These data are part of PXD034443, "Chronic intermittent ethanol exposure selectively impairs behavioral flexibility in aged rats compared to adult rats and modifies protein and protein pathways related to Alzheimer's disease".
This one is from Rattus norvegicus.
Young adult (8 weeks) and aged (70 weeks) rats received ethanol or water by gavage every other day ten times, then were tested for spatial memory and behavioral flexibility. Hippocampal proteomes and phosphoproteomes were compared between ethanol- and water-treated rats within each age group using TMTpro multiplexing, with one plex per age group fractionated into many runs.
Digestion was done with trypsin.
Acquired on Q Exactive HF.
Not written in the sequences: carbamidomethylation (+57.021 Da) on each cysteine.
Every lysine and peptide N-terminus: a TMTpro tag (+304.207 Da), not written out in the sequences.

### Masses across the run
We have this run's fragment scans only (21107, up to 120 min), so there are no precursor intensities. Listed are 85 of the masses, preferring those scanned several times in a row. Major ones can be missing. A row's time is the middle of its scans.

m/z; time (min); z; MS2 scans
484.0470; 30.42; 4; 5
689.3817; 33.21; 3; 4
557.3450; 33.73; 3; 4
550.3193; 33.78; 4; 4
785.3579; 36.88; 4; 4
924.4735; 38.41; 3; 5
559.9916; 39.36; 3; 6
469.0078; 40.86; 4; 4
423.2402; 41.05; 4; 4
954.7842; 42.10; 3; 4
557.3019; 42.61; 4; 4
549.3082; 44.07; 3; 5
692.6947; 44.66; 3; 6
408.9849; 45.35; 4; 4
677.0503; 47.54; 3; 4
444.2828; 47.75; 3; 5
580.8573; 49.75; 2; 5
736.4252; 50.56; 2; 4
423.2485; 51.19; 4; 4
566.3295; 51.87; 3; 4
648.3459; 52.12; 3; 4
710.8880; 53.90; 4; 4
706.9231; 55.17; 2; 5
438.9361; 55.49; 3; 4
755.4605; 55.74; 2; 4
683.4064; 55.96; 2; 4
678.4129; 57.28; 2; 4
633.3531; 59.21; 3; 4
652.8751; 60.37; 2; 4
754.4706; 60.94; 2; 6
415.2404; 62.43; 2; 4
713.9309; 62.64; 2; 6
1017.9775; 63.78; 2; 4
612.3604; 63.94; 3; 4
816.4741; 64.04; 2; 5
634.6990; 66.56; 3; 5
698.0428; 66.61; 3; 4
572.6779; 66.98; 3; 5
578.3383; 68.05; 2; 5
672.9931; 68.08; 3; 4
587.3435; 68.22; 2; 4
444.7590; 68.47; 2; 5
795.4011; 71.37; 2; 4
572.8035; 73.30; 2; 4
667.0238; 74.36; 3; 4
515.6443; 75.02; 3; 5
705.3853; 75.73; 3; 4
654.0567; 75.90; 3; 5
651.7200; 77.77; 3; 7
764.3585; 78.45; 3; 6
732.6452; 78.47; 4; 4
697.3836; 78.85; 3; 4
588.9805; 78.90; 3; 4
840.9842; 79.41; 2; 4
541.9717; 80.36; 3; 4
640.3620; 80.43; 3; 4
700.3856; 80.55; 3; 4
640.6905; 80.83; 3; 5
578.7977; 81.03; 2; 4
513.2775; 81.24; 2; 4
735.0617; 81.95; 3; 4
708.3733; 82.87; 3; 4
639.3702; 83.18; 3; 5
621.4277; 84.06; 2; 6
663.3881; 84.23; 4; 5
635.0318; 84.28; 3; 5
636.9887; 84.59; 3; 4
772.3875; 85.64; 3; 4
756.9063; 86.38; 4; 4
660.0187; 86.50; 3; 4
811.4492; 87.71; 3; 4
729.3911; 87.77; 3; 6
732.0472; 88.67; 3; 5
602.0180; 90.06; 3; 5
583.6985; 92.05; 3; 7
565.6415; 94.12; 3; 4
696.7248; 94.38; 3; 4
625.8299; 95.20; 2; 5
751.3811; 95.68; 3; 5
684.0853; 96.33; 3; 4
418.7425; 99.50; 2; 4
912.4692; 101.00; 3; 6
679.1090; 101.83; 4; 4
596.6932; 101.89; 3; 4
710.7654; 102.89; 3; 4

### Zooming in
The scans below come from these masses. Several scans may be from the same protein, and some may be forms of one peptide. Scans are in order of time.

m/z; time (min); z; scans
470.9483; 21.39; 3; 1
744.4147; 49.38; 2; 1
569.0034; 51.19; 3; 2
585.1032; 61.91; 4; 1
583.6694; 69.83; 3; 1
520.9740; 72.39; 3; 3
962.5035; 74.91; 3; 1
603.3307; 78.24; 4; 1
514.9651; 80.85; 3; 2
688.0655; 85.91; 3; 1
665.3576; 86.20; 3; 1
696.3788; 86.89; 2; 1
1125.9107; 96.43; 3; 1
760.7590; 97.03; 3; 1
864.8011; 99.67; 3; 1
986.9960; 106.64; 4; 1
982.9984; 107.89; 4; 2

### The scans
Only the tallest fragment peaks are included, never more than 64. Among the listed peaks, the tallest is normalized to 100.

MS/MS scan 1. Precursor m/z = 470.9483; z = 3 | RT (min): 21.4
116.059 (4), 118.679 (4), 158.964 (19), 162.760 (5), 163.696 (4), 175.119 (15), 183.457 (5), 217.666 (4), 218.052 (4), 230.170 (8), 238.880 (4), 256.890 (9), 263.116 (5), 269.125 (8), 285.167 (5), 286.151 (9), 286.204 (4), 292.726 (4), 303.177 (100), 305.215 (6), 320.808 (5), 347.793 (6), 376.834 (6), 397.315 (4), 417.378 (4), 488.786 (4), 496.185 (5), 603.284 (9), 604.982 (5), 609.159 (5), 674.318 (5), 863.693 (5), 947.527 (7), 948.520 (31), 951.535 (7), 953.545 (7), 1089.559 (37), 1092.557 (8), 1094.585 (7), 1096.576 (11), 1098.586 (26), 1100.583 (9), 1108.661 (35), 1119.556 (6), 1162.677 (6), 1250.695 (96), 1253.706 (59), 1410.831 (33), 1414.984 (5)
Peptide: KAGQDQR
Chance of being right: 0.95
Runners-up: none
Peak annotations: 175.119 [y1], 285.167 [y2-H2O], 286.151 [y2-NH3], 303.177 [y2], 305.215 [whole tag], 603.284 [y5], 674.318 [y6], 1108.661 [b5], 1410.831 [p]

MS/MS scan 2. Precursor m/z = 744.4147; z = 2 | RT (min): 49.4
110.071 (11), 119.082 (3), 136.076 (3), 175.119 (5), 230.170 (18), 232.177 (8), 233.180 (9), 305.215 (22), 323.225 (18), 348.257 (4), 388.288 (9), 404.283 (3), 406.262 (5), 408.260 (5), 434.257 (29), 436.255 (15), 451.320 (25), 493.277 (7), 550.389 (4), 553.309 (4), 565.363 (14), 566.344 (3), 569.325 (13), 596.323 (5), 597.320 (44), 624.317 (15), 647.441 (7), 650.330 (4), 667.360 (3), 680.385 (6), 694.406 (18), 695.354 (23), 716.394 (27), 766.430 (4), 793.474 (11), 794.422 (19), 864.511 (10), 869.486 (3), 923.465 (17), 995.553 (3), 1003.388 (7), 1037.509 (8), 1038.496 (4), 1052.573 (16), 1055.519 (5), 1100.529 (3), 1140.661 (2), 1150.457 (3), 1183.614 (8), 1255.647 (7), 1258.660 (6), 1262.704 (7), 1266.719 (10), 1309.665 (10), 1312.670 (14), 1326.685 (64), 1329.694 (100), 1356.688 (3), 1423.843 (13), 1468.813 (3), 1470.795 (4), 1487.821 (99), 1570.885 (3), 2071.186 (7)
Peptide: MGMAVENK
Chance of being right: 0.99
Runners-up: none
Peak annotations: 305.215 [whole tag], 408.260 [a1], 436.255 [b1], 451.320 [y1], 493.277 [b2], 565.363 [y2], 596.323 [a3], 624.317 [b3], 667.360 [a4], 694.406 [y3], 695.354 [b4], 766.430 [a5], 793.474 [y4], 794.422 [b5], 864.511 [y5], 923.465 [b6], 995.553 [y6], 1037.509 [b7], 1052.573 [y7], 1487.821 [p]

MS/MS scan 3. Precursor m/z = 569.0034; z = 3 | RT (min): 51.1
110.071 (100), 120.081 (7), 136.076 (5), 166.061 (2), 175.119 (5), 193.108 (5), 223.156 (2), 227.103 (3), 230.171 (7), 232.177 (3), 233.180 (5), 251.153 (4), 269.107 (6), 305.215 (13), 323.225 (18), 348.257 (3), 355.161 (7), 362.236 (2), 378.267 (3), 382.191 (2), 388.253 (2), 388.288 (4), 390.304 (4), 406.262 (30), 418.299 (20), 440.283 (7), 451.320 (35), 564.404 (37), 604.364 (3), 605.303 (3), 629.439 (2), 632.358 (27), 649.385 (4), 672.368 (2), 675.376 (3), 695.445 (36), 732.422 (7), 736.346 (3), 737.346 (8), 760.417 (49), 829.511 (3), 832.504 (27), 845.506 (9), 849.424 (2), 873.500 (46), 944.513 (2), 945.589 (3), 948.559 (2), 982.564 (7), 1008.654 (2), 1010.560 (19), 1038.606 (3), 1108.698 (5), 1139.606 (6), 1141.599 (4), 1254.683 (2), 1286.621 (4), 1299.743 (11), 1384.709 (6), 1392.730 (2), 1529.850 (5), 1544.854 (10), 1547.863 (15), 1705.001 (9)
Peptide: TPEQLHMLK
Chance of being right: 0.99
Runners-up: none
Peak annotations: 110.071 [imm(H)], 227.103 [internal PE], 269.107 [internal HM], 305.215 [whole tag], 355.161 [internal PEQ], 378.267 [a1], 382.191 [internal LHM], 406.262 [b1], 451.320 [y1], 564.404 [y2], 604.364 [a3], 605.303 [internal PEQLH], 632.358 [b3], 695.445 [y3], 732.422 [a4], 736.346 [internal PEQLHM], 760.417 [b4], 832.504 [y4], 845.506 [a5], 873.500 [b5], 945.589 [y5], 982.564 [a6], 1010.560 [b6], 1141.599 [b7], 1254.683 [b8], 1299.743 [y8], 1705.001 [p]

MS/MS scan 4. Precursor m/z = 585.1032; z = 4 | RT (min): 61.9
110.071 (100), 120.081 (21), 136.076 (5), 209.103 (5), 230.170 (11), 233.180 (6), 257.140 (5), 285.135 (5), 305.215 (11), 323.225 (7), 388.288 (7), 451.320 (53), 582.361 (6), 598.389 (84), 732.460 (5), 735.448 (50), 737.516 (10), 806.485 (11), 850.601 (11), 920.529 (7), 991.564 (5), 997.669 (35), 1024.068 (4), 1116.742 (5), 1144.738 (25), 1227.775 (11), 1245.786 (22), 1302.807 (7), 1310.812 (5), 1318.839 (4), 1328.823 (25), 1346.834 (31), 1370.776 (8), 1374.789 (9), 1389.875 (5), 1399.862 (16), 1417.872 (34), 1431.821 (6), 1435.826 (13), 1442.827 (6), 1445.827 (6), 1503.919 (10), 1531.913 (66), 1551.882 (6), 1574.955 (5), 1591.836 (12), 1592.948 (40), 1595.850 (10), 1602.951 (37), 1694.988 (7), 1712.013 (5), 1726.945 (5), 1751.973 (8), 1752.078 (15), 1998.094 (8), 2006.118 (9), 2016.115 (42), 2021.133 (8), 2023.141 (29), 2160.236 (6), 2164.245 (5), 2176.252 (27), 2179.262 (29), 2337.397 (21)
Peptide: KLFFTTANAHFK
Chance of being right: 0.99
Runners-up: none
Peak annotations: 110.071 [imm(H)], 120.081 [imm(F)], 209.103 [internal AH], 257.140 [internal HF-CO], 285.135 [internal HF], 305.215 [whole tag], 451.320 [y1], 598.389 [y2], 735.448 [y3], 737.516 [b1], 806.485 [y4], 850.601 [b2], 920.529 [y5], 991.564 [y6], 997.669 [b3], 1116.742 [a4], 1144.738 [b4], 1227.775 [b5-H2O], 1245.786 [b5], 1318.839 [a6], 1328.823 [b6-H2O], 1346.834 [b6], 1389.875 [a7], 1399.862 [b7-H2O], 1417.872 [b7], 1503.919 [a8], 1531.913 [b8], 1574.955 [a9], 1602.951 [b9], 2337.397 [p]

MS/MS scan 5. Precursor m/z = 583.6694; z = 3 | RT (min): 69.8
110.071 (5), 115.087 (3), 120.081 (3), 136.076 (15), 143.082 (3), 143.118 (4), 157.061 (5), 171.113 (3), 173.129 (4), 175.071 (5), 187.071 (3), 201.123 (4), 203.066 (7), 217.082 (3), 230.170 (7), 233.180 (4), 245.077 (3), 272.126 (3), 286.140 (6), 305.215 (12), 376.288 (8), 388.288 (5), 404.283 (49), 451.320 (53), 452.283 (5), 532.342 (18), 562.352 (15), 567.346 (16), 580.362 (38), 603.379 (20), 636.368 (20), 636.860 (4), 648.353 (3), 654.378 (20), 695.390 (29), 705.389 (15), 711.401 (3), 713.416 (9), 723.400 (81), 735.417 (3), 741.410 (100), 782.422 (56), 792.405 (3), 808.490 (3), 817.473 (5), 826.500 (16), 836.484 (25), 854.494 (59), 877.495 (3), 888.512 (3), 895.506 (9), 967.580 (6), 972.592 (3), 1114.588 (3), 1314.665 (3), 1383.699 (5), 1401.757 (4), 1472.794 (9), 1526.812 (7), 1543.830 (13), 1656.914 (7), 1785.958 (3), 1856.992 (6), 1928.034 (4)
Peptide: VYSSLLSDEK
Chance of being right: 0.99
Runners-up: none
Peak annotations: 136.076 [imm(Y)], 157.061 [internal SS-H2O], 173.129 [internal SL-CO], 175.071 [internal SS], 201.123 [internal SL], 203.066 [internal SD], 217.082 [internal DE-CO], 245.077 [internal DE], 305.215 [whole tag], 376.288 [a1], 404.283 [b1], 451.320 [y1], 562.352 [y2-H2O], 567.346 [b2], 580.362 [y2], 636.368 [b3-H2O], 654.378 [b3], 695.390 [y3], 713.416 [a4], 723.400 [b4-H2O], 741.410 [b4], 782.422 [y4], 826.500 [a5], 836.484 [b5-H2O], 854.494 [b5], 877.495 [y5-H2O], 895.506 [y5], 967.580 [b6]

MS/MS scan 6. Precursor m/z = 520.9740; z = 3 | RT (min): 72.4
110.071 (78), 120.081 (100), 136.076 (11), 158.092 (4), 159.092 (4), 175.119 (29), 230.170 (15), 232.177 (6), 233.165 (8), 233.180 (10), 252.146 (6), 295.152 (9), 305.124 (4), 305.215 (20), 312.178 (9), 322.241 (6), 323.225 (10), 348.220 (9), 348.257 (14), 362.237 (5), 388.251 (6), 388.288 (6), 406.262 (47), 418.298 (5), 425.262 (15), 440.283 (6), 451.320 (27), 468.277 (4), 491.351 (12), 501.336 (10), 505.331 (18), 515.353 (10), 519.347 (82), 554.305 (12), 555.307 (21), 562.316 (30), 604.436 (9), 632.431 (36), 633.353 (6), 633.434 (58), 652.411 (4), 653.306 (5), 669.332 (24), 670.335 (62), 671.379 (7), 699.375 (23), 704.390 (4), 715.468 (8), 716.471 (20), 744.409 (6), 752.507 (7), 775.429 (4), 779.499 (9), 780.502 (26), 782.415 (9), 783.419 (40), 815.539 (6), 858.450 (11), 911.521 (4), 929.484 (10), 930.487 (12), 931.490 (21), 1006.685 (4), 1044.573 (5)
Peptide: TILFIDEIHR
Chance of being right: 0.99
Runners-up: none
Peak annotations: 110.071 [imm(H)], 120.081 [imm(F)], 158.092 [y1-NH3], 175.119 [y1], 295.152 [y2-NH3], 305.215 [whole tag], 312.178 [y2], 406.262 [b1], 425.262 [y3], 491.351 [a2], 501.336 [b2-H2O], 519.347 [b2], 554.305 [y4], 604.436 [a3], 632.431 [b3], 669.332 [y5], 779.499 [b4], 782.415 [y6], 929.484 [y7]

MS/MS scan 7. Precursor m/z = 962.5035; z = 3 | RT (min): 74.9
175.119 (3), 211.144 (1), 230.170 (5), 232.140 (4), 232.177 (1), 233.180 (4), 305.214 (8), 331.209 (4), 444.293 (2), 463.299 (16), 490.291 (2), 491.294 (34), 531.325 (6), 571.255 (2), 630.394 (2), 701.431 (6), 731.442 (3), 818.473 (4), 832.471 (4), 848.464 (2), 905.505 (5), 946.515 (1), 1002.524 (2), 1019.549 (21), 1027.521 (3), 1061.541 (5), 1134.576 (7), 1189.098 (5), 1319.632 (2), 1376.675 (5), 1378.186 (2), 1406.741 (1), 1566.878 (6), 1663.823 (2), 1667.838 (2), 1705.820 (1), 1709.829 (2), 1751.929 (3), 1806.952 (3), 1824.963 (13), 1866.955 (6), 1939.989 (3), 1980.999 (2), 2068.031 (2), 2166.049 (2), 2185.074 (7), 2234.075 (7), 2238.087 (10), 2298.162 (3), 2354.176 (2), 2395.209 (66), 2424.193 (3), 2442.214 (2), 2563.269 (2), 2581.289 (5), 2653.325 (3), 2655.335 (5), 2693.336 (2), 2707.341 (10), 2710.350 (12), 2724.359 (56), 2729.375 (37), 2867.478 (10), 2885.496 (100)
Peptide: WPLMNDEEKDNSSTVSIVGR
Chance of being right: 0.99
Runners-up: none
Peak annotations: 175.119 [y1], 211.144 [internal PL], 232.140 [y2], 305.214 [whole tag], 331.209 [y3], 444.293 [y4], 463.299 [a1], 491.294 [b1], 531.325 [y5], 571.255 [internal PLMND], 630.394 [y6], 701.431 [b3], 731.442 [y7], 818.473 [y8], 832.471 [b4], 848.464 [y13^2+], 905.505 [y9], 946.515 [b5], 1002.524 [y10-NH3], 1019.549 [y10], 1027.521 [y16^2+], 1061.541 [b6], 1134.576 [y11], 1189.098 [y19-H2O^2+], 1319.632 [b8], 1566.878 [y12], 1751.929 [b9], 1806.952 [y14-H2O], 1824.963 [y14], 1866.955 [b10], 1939.989 [y15], 1980.999 [b11], 2068.031 [b12], 2185.074 [y17], 2238.087 [b14-H2O], 2298.162 [y18], 2395.209 [y19], 2424.193 [b16-H2O], 2442.214 [b16], 2885.496 [p]

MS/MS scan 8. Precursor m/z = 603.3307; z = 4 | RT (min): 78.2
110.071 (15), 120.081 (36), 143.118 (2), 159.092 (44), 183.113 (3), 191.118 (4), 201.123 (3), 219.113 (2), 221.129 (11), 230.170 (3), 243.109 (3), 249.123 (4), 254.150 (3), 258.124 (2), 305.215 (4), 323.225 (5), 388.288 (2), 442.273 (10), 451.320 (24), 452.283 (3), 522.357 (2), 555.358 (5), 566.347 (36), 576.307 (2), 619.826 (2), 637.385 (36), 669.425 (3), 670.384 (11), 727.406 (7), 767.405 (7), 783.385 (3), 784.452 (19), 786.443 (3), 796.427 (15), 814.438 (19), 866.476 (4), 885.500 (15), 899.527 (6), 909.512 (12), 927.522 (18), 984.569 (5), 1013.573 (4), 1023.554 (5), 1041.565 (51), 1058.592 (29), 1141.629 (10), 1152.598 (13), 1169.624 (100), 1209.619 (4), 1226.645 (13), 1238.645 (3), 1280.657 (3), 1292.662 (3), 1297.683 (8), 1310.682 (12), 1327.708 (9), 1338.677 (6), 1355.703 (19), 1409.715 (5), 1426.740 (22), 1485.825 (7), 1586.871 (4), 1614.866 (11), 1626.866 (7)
Peptide: HIDGSLNQWAVTFADK
Chance of being right: 0.99
Runners-up: none
Peak annotations: 110.071 [imm(H)], 120.081 [imm(F)], 159.092 [imm(W)], 183.113 [internal SL-H2O], 191.118 [internal FA-CO], 201.123 [internal SL], 219.113 [internal FA], 221.129 [internal TF-CO], 243.109 [internal NQ], 249.123 [internal TF], 258.124 [internal WA], 305.215 [whole tag], 442.273 [b1], 451.320 [y1], 555.358 [b2], 566.347 [y2], 576.307 [b8-H2O^2+], 637.385 [y3], 670.384 [b3], 727.406 [b4], 784.452 [y4], 786.443 [a5], 796.427 [b5-H2O], 814.438 [b5], 885.500 [y5], 899.527 [a6], 909.512 [b6-H2O], 927.522 [b6], 984.569 [y6], 1013.573 [a7], 1023.554 [b7-H2O], 1041.565 [b7], 1141.629 [a8], 1152.598 [b8-NH3], 1169.624 [b8], 1327.708 [a9], 1338.677 [b9-NH3], 1355.703 [b9], 1409.715 [b10-NH3], 1426.740 [b10], 1626.866 [b12]

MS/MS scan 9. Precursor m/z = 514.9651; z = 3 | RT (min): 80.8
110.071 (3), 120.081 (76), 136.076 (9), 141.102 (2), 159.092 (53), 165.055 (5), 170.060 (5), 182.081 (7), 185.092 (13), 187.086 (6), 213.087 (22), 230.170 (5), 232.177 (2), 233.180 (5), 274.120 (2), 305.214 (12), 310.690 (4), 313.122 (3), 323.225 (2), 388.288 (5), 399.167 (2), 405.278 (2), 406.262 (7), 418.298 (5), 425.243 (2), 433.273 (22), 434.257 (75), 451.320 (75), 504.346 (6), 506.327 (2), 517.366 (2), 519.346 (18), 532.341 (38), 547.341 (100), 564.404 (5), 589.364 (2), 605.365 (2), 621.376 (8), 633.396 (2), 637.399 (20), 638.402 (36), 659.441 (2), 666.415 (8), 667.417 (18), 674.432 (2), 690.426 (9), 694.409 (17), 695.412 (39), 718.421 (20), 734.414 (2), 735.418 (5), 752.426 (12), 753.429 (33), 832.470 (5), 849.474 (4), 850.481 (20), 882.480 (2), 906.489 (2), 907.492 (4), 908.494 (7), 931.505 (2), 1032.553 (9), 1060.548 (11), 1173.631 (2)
Peptide: ELFPDWK
Chance of being right: 0.99
Runners-up: none
Peak annotations: 120.081 [imm(F)], 159.092 [imm(W)], 185.092 [internal PD-CO], 213.087 [internal PD], 305.214 [whole tag], 310.690 [y2-NH3^2+], 399.167 [internal PDW], 406.262 [a1], 425.243 [y4^2+], 434.257 [b1], 451.320 [y1], 519.346 [a2], 547.341 [b2], 637.399 [y2], 666.415 [a3], 694.409 [b3], 734.414 [y3-H2O], 752.426 [y3], 849.474 [y4], 906.489 [b5]

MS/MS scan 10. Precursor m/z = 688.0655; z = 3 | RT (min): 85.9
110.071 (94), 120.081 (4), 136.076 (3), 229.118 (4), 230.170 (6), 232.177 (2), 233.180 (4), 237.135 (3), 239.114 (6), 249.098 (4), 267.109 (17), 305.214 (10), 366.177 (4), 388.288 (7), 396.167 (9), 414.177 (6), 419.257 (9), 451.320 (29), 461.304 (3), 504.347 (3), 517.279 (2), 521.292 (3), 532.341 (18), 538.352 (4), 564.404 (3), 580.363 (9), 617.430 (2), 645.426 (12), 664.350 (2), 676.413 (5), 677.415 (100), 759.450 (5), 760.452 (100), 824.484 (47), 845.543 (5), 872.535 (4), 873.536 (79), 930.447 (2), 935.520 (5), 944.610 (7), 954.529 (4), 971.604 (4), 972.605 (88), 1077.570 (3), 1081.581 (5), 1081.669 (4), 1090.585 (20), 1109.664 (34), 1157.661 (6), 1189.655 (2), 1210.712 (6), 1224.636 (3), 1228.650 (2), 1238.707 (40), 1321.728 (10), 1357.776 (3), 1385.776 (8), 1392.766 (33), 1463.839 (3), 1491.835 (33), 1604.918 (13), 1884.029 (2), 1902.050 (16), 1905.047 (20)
Peptide: NILDLVHEFPEK
Chance of being right: 0.99
Runners-up: none
Peak annotations: 110.071 [imm(H)], 120.081 [imm(F)], 229.118 [internal LD], 237.135 [internal VH], 239.114 [internal HE-CO], 249.098 [internal HE-H2O], 267.109 [internal HE], 305.214 [whole tag], 366.177 [internal VHE], 396.167 [internal HEF-H2O], 414.177 [internal HEF], 419.257 [b1], 451.320 [y1], 504.347 [a2], 532.341 [b2], 580.363 [y2], 617.430 [a3], 645.426 [b3], 677.415 [y3], 760.452 [b4], 824.484 [y4], 845.543 [a5], 873.536 [b5], 935.520 [y5-H2O], 944.610 [a6], 972.605 [b6], 1081.669 [a7], 1090.585 [y6], 1109.664 [b7], 1189.655 [y7], 1210.712 [a8], 1238.707 [b8], 1357.776 [a9], 1385.776 [b9]

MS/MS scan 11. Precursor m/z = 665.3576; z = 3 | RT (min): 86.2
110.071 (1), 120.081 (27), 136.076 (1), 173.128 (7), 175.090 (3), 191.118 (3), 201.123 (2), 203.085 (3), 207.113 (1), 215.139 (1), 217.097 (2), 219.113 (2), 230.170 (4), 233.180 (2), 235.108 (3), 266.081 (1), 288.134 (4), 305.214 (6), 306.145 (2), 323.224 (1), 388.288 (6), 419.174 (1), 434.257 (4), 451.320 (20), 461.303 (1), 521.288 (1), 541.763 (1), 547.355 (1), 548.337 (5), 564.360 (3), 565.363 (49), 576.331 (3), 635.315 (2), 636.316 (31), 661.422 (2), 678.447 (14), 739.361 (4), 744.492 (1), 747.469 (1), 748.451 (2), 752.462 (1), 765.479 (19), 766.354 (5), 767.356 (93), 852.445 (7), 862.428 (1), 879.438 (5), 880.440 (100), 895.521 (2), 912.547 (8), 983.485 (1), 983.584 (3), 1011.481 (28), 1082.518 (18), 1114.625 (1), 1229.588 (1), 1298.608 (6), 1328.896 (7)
Peptide: ESDMIMAFSINK
Chance of being right: 0.99
Runners-up: none
Peak annotations: 120.081 [imm(F)], 173.128 [internal SI-CO], 175.090 [internal MA-CO], 191.118 [internal AF-CO], 201.123 [internal SI], 203.085 [internal MA], 207.113 [internal FS-CO], 217.097 [internal FS-H2O], 219.113 [internal AF], 235.108 [internal FS], 288.134 [internal AFS-H2O], 305.214 [whole tag], 306.145 [internal AFS], 434.257 [b1], 451.320 [y1], 521.288 [b2], 547.355 [y2-H2O], 548.337 [y2-NH3], 565.363 [y2], 636.316 [b3], 661.422 [y3-NH3], 678.447 [y3], 739.361 [a4], 747.469 [y4-H2O], 748.451 [y4-NH3], 765.479 [y4], 767.356 [b4], 852.445 [a5], 862.428 [b5-H2O], 880.440 [b5], 895.521 [y5-NH3], 912.547 [y5], 983.485 [a6], 983.584 [y6], 1011.481 [b6], 1082.518 [b7], 1114.625 [y7], 1229.588 [b8], 1298.608 [b9-H2O]

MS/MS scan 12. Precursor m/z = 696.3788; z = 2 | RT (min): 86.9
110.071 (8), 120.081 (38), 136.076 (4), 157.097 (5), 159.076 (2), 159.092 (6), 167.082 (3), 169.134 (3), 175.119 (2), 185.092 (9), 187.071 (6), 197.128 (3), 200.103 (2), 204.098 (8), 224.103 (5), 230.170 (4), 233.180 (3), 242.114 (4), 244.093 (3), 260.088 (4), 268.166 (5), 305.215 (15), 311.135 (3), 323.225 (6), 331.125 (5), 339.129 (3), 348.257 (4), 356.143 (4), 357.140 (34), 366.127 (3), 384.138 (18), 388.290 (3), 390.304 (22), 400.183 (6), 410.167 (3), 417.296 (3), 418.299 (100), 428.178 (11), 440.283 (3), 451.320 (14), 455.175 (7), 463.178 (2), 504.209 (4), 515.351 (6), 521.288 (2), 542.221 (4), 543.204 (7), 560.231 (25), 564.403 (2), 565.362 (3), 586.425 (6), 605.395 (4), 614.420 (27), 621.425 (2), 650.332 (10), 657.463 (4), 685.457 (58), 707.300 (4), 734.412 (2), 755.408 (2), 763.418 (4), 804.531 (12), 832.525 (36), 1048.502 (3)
Peptide: IPVAFPSGDAN
Chance of being right: 0.99
Runners-up: none
Peak annotations: 120.081 [imm(F)], 157.097 [internal PS-CO], 167.082 [internal PS-H2O], 169.134 [internal PV-CO], 185.092 [internal PS], 187.071 [y2-NH3], 197.128 [internal PV], 204.098 [y2], 224.103 [internal PSG-H2O], 242.114 [internal PSG], 244.093 [internal GDA], 260.088 [internal SGD], 268.166 [internal PVA], 305.215 [whole tag], 331.125 [internal SGDA], 357.140 [internal PSGD], 390.304 [a1], 418.299 [b1], 428.178 [internal PSGDA], 463.178 [y5], 515.351 [b2], 542.221 [y6-H2O], 543.204 [y6-NH3], 560.231 [y6], 586.425 [a3], 614.420 [b3], 657.463 [a4], 685.457 [b4], 707.300 [y7], 804.531 [a5], 832.525 [b5]

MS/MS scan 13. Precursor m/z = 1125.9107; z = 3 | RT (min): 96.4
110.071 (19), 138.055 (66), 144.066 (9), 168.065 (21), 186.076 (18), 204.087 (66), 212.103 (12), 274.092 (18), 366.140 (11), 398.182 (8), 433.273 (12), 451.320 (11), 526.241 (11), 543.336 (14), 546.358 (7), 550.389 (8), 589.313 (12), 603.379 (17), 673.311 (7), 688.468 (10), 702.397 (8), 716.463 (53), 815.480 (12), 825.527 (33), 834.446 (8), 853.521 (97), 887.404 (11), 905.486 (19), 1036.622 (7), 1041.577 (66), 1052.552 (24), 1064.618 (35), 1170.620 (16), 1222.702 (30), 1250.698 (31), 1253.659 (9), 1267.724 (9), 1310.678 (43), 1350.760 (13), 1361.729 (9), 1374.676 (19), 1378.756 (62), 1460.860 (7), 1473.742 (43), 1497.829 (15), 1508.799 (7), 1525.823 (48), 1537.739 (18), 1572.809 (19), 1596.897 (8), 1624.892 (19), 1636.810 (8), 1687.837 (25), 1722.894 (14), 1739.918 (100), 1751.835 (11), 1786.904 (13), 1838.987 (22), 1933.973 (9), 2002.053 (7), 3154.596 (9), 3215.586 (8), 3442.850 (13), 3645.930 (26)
Peptide: QLGLHPNWQFVDVYGM[Oxidation]EPELLSMVPR
Chance of being right: 0.99
Runners-up: none
Peak annotations: 110.071 [imm(H)], 212.103 [internal PN], 398.182 [internal PNW], 433.273 [b1], 526.241 [internal PNWQ], 546.358 [b2], 589.313 [y5], 603.379 [b3], 673.311 [internal PNWQF], 688.468 [a4], 702.397 [y6], 716.463 [b4], 815.480 [y7], 825.527 [a5], 853.521 [b5], 1036.622 [a7], 1041.577 [y9], 1064.618 [b7], 1170.620 [y10], 1222.702 [a8], 1250.698 [b8], 1253.659 [y11-CH4SO], 1310.678 [y12-CH4SO], 1350.760 [a9], 1361.729 [b9-NH3], 1374.676 [y12], 1378.756 [b9], 1473.742 [y13-CH4SO], 1497.829 [a10], 1508.799 [b10-NH3], 1525.823 [b10], 1537.739 [y13], 1572.809 [y14-CH4SO], 1596.897 [a11], 1624.892 [b11], 1636.810 [y14], 1687.837 [y15-CH4SO], 1722.894 [b12-NH3], 1739.918 [b12], 1751.835 [y15], 1786.904 [y16-CH4SO], 1838.987 [b13], 1933.973 [y17-CH4SO], 2002.053 [b14]

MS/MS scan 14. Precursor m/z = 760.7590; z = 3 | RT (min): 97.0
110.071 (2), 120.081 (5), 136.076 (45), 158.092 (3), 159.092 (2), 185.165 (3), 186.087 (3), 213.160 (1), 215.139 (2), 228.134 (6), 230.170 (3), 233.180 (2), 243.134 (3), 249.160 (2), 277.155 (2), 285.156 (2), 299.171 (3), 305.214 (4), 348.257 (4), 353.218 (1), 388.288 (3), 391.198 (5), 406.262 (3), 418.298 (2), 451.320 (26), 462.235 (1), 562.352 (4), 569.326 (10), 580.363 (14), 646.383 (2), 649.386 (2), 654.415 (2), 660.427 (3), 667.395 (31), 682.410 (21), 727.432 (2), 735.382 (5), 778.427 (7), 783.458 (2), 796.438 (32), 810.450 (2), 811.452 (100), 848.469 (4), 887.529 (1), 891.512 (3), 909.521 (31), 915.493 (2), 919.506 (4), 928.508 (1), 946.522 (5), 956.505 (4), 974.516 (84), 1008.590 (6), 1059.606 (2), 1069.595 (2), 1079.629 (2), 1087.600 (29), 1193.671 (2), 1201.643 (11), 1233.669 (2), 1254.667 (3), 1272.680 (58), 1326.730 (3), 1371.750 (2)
Peptide: TYIEYLNAVIESEK
Chance of being right: 0.99
Runners-up: none
Peak annotations: 136.076 [imm(Y)], 158.092 [internal NA-CO], 185.165 [internal VI-CO], 186.087 [internal NA], 213.160 [internal VI], 215.139 [internal IE-CO], 228.134 [internal LN], 243.134 [internal IE], 249.160 [internal YI-CO], 277.155 [internal YI], 285.156 [internal NAV], 299.171 [internal LNA], 305.214 [whole tag], 391.198 [internal YLN], 406.262 [b1], 451.320 [y1], 462.235 [internal YLNA], 562.352 [y2-H2O], 569.326 [b2], 580.363 [y2], 649.386 [y3-H2O], 654.415 [a3], 667.395 [y3], 682.410 [b3], 778.427 [y4-H2O], 783.458 [a4], 796.438 [y4], 811.452 [b4], 891.512 [y5-H2O], 909.521 [y5], 946.522 [a5], 956.505 [b5-H2O], 974.516 [b5], 1008.590 [y6], 1059.606 [a6], 1069.595 [b6-H2O], 1079.629 [y7], 1087.600 [b6], 1193.671 [y8], 1201.643 [b7], 1254.667 [b8-H2O], 1272.680 [b8], 1371.750 [b9]

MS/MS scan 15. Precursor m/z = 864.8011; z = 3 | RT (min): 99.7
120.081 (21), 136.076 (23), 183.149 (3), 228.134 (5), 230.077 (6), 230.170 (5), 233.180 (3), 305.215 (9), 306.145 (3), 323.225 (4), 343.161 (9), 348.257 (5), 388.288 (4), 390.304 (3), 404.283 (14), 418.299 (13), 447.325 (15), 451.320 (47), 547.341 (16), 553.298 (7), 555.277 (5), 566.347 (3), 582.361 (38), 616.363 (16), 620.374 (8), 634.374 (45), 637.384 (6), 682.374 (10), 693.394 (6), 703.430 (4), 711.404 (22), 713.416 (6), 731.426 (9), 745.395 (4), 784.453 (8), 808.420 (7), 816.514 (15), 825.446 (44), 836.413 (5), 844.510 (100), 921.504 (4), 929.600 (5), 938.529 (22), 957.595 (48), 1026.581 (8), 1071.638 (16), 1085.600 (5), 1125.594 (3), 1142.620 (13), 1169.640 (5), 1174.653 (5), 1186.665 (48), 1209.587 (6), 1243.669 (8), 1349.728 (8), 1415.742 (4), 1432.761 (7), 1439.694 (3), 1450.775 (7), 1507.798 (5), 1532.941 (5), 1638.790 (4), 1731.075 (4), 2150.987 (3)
Peptide: IESPLLNDYTGFLNEMK
Chance of being right: 0.99
Runners-up: none
Peak annotations: 120.081 [imm(F)], 136.076 [imm(Y)], 228.134 [internal LN], 230.077 [internal ND], 305.215 [whole tag], 306.145 [internal TGF], 343.161 [internal LND], 390.304 [a1], 418.299 [b1], 451.320 [y1], 547.341 [b2], 553.298 [internal PLLND], 582.361 [y2], 616.363 [b3-H2O], 634.374 [b3], 693.394 [y3-H2O], 703.430 [a4], 711.404 [y3], 713.416 [b4-H2O], 731.426 [b4], 808.420 [y4-NH3], 816.514 [a5], 825.446 [y4], 844.510 [b5], 921.504 [y5-NH3], 929.600 [a6], 938.529 [y5], 957.595 [b6], 1071.638 [b7], 1085.600 [y6], 1125.594 [y7-NH3], 1142.620 [y7], 1169.640 [b8-NH3], 1186.665 [b8], 1243.669 [y8], 1349.728 [b9], 1432.761 [b10-H2O], 1450.775 [b10], 1507.798 [b11]

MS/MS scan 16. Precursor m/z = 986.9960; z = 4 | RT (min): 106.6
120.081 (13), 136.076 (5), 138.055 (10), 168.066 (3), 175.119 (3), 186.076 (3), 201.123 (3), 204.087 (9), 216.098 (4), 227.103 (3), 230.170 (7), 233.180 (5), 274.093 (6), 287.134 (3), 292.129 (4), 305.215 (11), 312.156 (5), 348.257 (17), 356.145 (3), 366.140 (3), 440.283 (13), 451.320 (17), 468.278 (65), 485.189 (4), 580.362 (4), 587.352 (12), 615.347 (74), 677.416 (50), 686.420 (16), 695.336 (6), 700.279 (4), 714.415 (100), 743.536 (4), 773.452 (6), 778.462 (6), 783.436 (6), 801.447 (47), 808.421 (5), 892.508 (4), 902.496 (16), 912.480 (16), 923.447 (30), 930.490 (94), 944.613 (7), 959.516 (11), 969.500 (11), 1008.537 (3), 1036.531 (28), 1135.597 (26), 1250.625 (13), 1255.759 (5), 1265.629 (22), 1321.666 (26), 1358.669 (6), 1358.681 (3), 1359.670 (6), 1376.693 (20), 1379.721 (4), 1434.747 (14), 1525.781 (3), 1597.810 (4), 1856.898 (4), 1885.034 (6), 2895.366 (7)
Peptide: NEM[Oxidation]LDIVDAIYQMVGNTVELPEEENTPEK
Chance of being right: 0.99
Runners-up: none
Peak annotations: 136.076 [imm(Y)], 305.215 [whole tag], 356.145 [internal PEE], 451.320 [y1], 485.189 [internal PEEE], 580.362 [y2], 677.416 [y3], 695.336 [b3], 700.279 [internal PEEENT], 778.462 [y4], 808.421 [b4], 892.508 [y5], 923.447 [b5], 1008.537 [a6], 1036.531 [b6], 1135.597 [b7], 1250.625 [b8], 1321.666 [b9], 1358.681 [y9-H2O], 1359.670 [y9-NH3], 1376.693 [y9], 1434.747 [b10], 1597.810 [b11], 1856.898 [b13]

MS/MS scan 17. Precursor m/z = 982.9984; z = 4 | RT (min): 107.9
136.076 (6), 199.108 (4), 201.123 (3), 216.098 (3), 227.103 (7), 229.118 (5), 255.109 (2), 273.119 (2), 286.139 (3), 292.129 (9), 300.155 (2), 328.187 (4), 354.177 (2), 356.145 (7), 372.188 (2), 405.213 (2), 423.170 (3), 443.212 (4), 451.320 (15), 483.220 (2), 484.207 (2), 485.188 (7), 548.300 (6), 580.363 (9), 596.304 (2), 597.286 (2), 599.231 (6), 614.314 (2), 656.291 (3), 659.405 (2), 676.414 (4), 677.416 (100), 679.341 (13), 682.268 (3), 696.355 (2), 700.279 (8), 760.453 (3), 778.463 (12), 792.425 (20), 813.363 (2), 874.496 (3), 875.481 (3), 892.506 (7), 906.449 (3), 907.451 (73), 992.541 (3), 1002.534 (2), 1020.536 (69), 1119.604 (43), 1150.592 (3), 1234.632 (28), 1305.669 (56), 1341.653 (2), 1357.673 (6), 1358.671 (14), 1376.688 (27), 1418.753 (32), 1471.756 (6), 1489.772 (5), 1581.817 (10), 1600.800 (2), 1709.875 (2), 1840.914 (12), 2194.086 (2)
Against scan 16, this peptide measures about 15.99 Da lighter. Shared peaks include scan 16's y1, y2, y3, y4, y5 and y9. Shifted by that mass: scan 16's b3 to 679.341, b4 to 792.425, b5 to 907.451, b6 to 1020.536, b7 to 1119.604.
Peptide: NEMLDIVDAIYQMVGNTVELPEEENTPEK
Chance of being right: 0.99
Runners-up: none
Peak annotations: 136.076 [imm(Y)], 199.108 [internal TP], 201.123 [internal TV], 216.098 [internal NT], 227.103 [internal PE], 229.118 [internal LD], 255.109 [internal GNT-H2O], 273.119 [internal GNT], 286.139 [internal VDA], 292.129 [internal YQ], 300.155 [internal DAI], 328.187 [internal DIV], 356.145 [internal PEE], 372.188 [internal VGNT], 405.213 [internal IYQ], 423.170 [internal YQM], 443.212 [internal DIVD], 451.320 [y1], 485.188 [internal PEEE], 548.300 [b2], 580.363 [y2], 599.231 [internal PEEEN], 659.405 [y3-H2O], 677.416 [y3], 679.341 [b3], 700.279 [internal PEEENT], 760.453 [y4-H2O], 778.463 [y4], 792.425 [b4], 874.496 [y5-H2O], 875.481 [y5-NH3], 892.506 [y5], 907.451 [b5], 992.541 [a6], 1002.534 [b6-H2O], 1020.536 [b6], 1119.604 [b7], 1150.592 [y7], 1234.632 [b8], 1305.669 [b9], 1358.671 [y9-H2O], 1376.688 [y9], 1418.753 [b10], 1471.756 [y10-H2O], 1489.772 [y10], 1581.817 [b11], 1600.800 [y11-H2O], 1709.875 [b12], 1840.914 [b13], 2194.086 [b17-H2O]

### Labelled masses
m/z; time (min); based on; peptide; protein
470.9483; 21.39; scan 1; KAGQDQR; Dmxl2
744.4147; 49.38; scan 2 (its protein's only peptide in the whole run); MGMAVENK; Eif3m (rests on one peptide)
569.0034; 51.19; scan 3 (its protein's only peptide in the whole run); TPEQLHMLK; Zhx1 (rests on one peptide)
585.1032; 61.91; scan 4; KLFFTTANAHFK; Dmxl2
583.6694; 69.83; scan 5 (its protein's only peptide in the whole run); VYSSLLSDEK; Ube3a (rests on one peptide)
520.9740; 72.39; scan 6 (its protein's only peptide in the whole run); TILFIDEIHR; Wrnip1 (rests on one peptide)
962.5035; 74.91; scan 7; WPLMNDEEKDNSSTVSIVGR; Dmxl2
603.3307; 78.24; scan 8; HIDGSLNQWAVTFADK; Dmxl2
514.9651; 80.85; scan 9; ELFPDWK; Etfdh
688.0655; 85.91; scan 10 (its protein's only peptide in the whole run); NILDLVHEFPEK; Oxnad1 (rests on one peptide)
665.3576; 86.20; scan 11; ESDMIMAFSINK; Dmxl2
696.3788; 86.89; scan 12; IPVAFPSGDAN; Dmxl2
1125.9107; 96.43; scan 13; QLGLHPNWQFVDVYGM[Oxidation]EPELLSMVPR; Uchl3
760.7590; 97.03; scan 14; TYIEYLNAVIESEK; Agrn
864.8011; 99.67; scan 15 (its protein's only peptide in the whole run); IESPLLNDYTGFLNEMK; RCG28380 (A6KTY7) (rests on one peptide)
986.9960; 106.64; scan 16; NEM[Oxidation]LDIVDAIYQMVGNTVELPEEENTPEK; Ncs1
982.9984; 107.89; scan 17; NEMLDIVDAIYQMVGNTVELPEEENTPEK; Ncs1

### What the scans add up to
- Scans 1, 4, 7, 8, 11 and 12: 6 peptides of Dmx-like 2 (Dmxl2, F1M3W5). These scans cover residues 546-556, 616-631, 1053-1072, 1884-1895, 2004-2010 and 2679-2690 of its 3056 residues.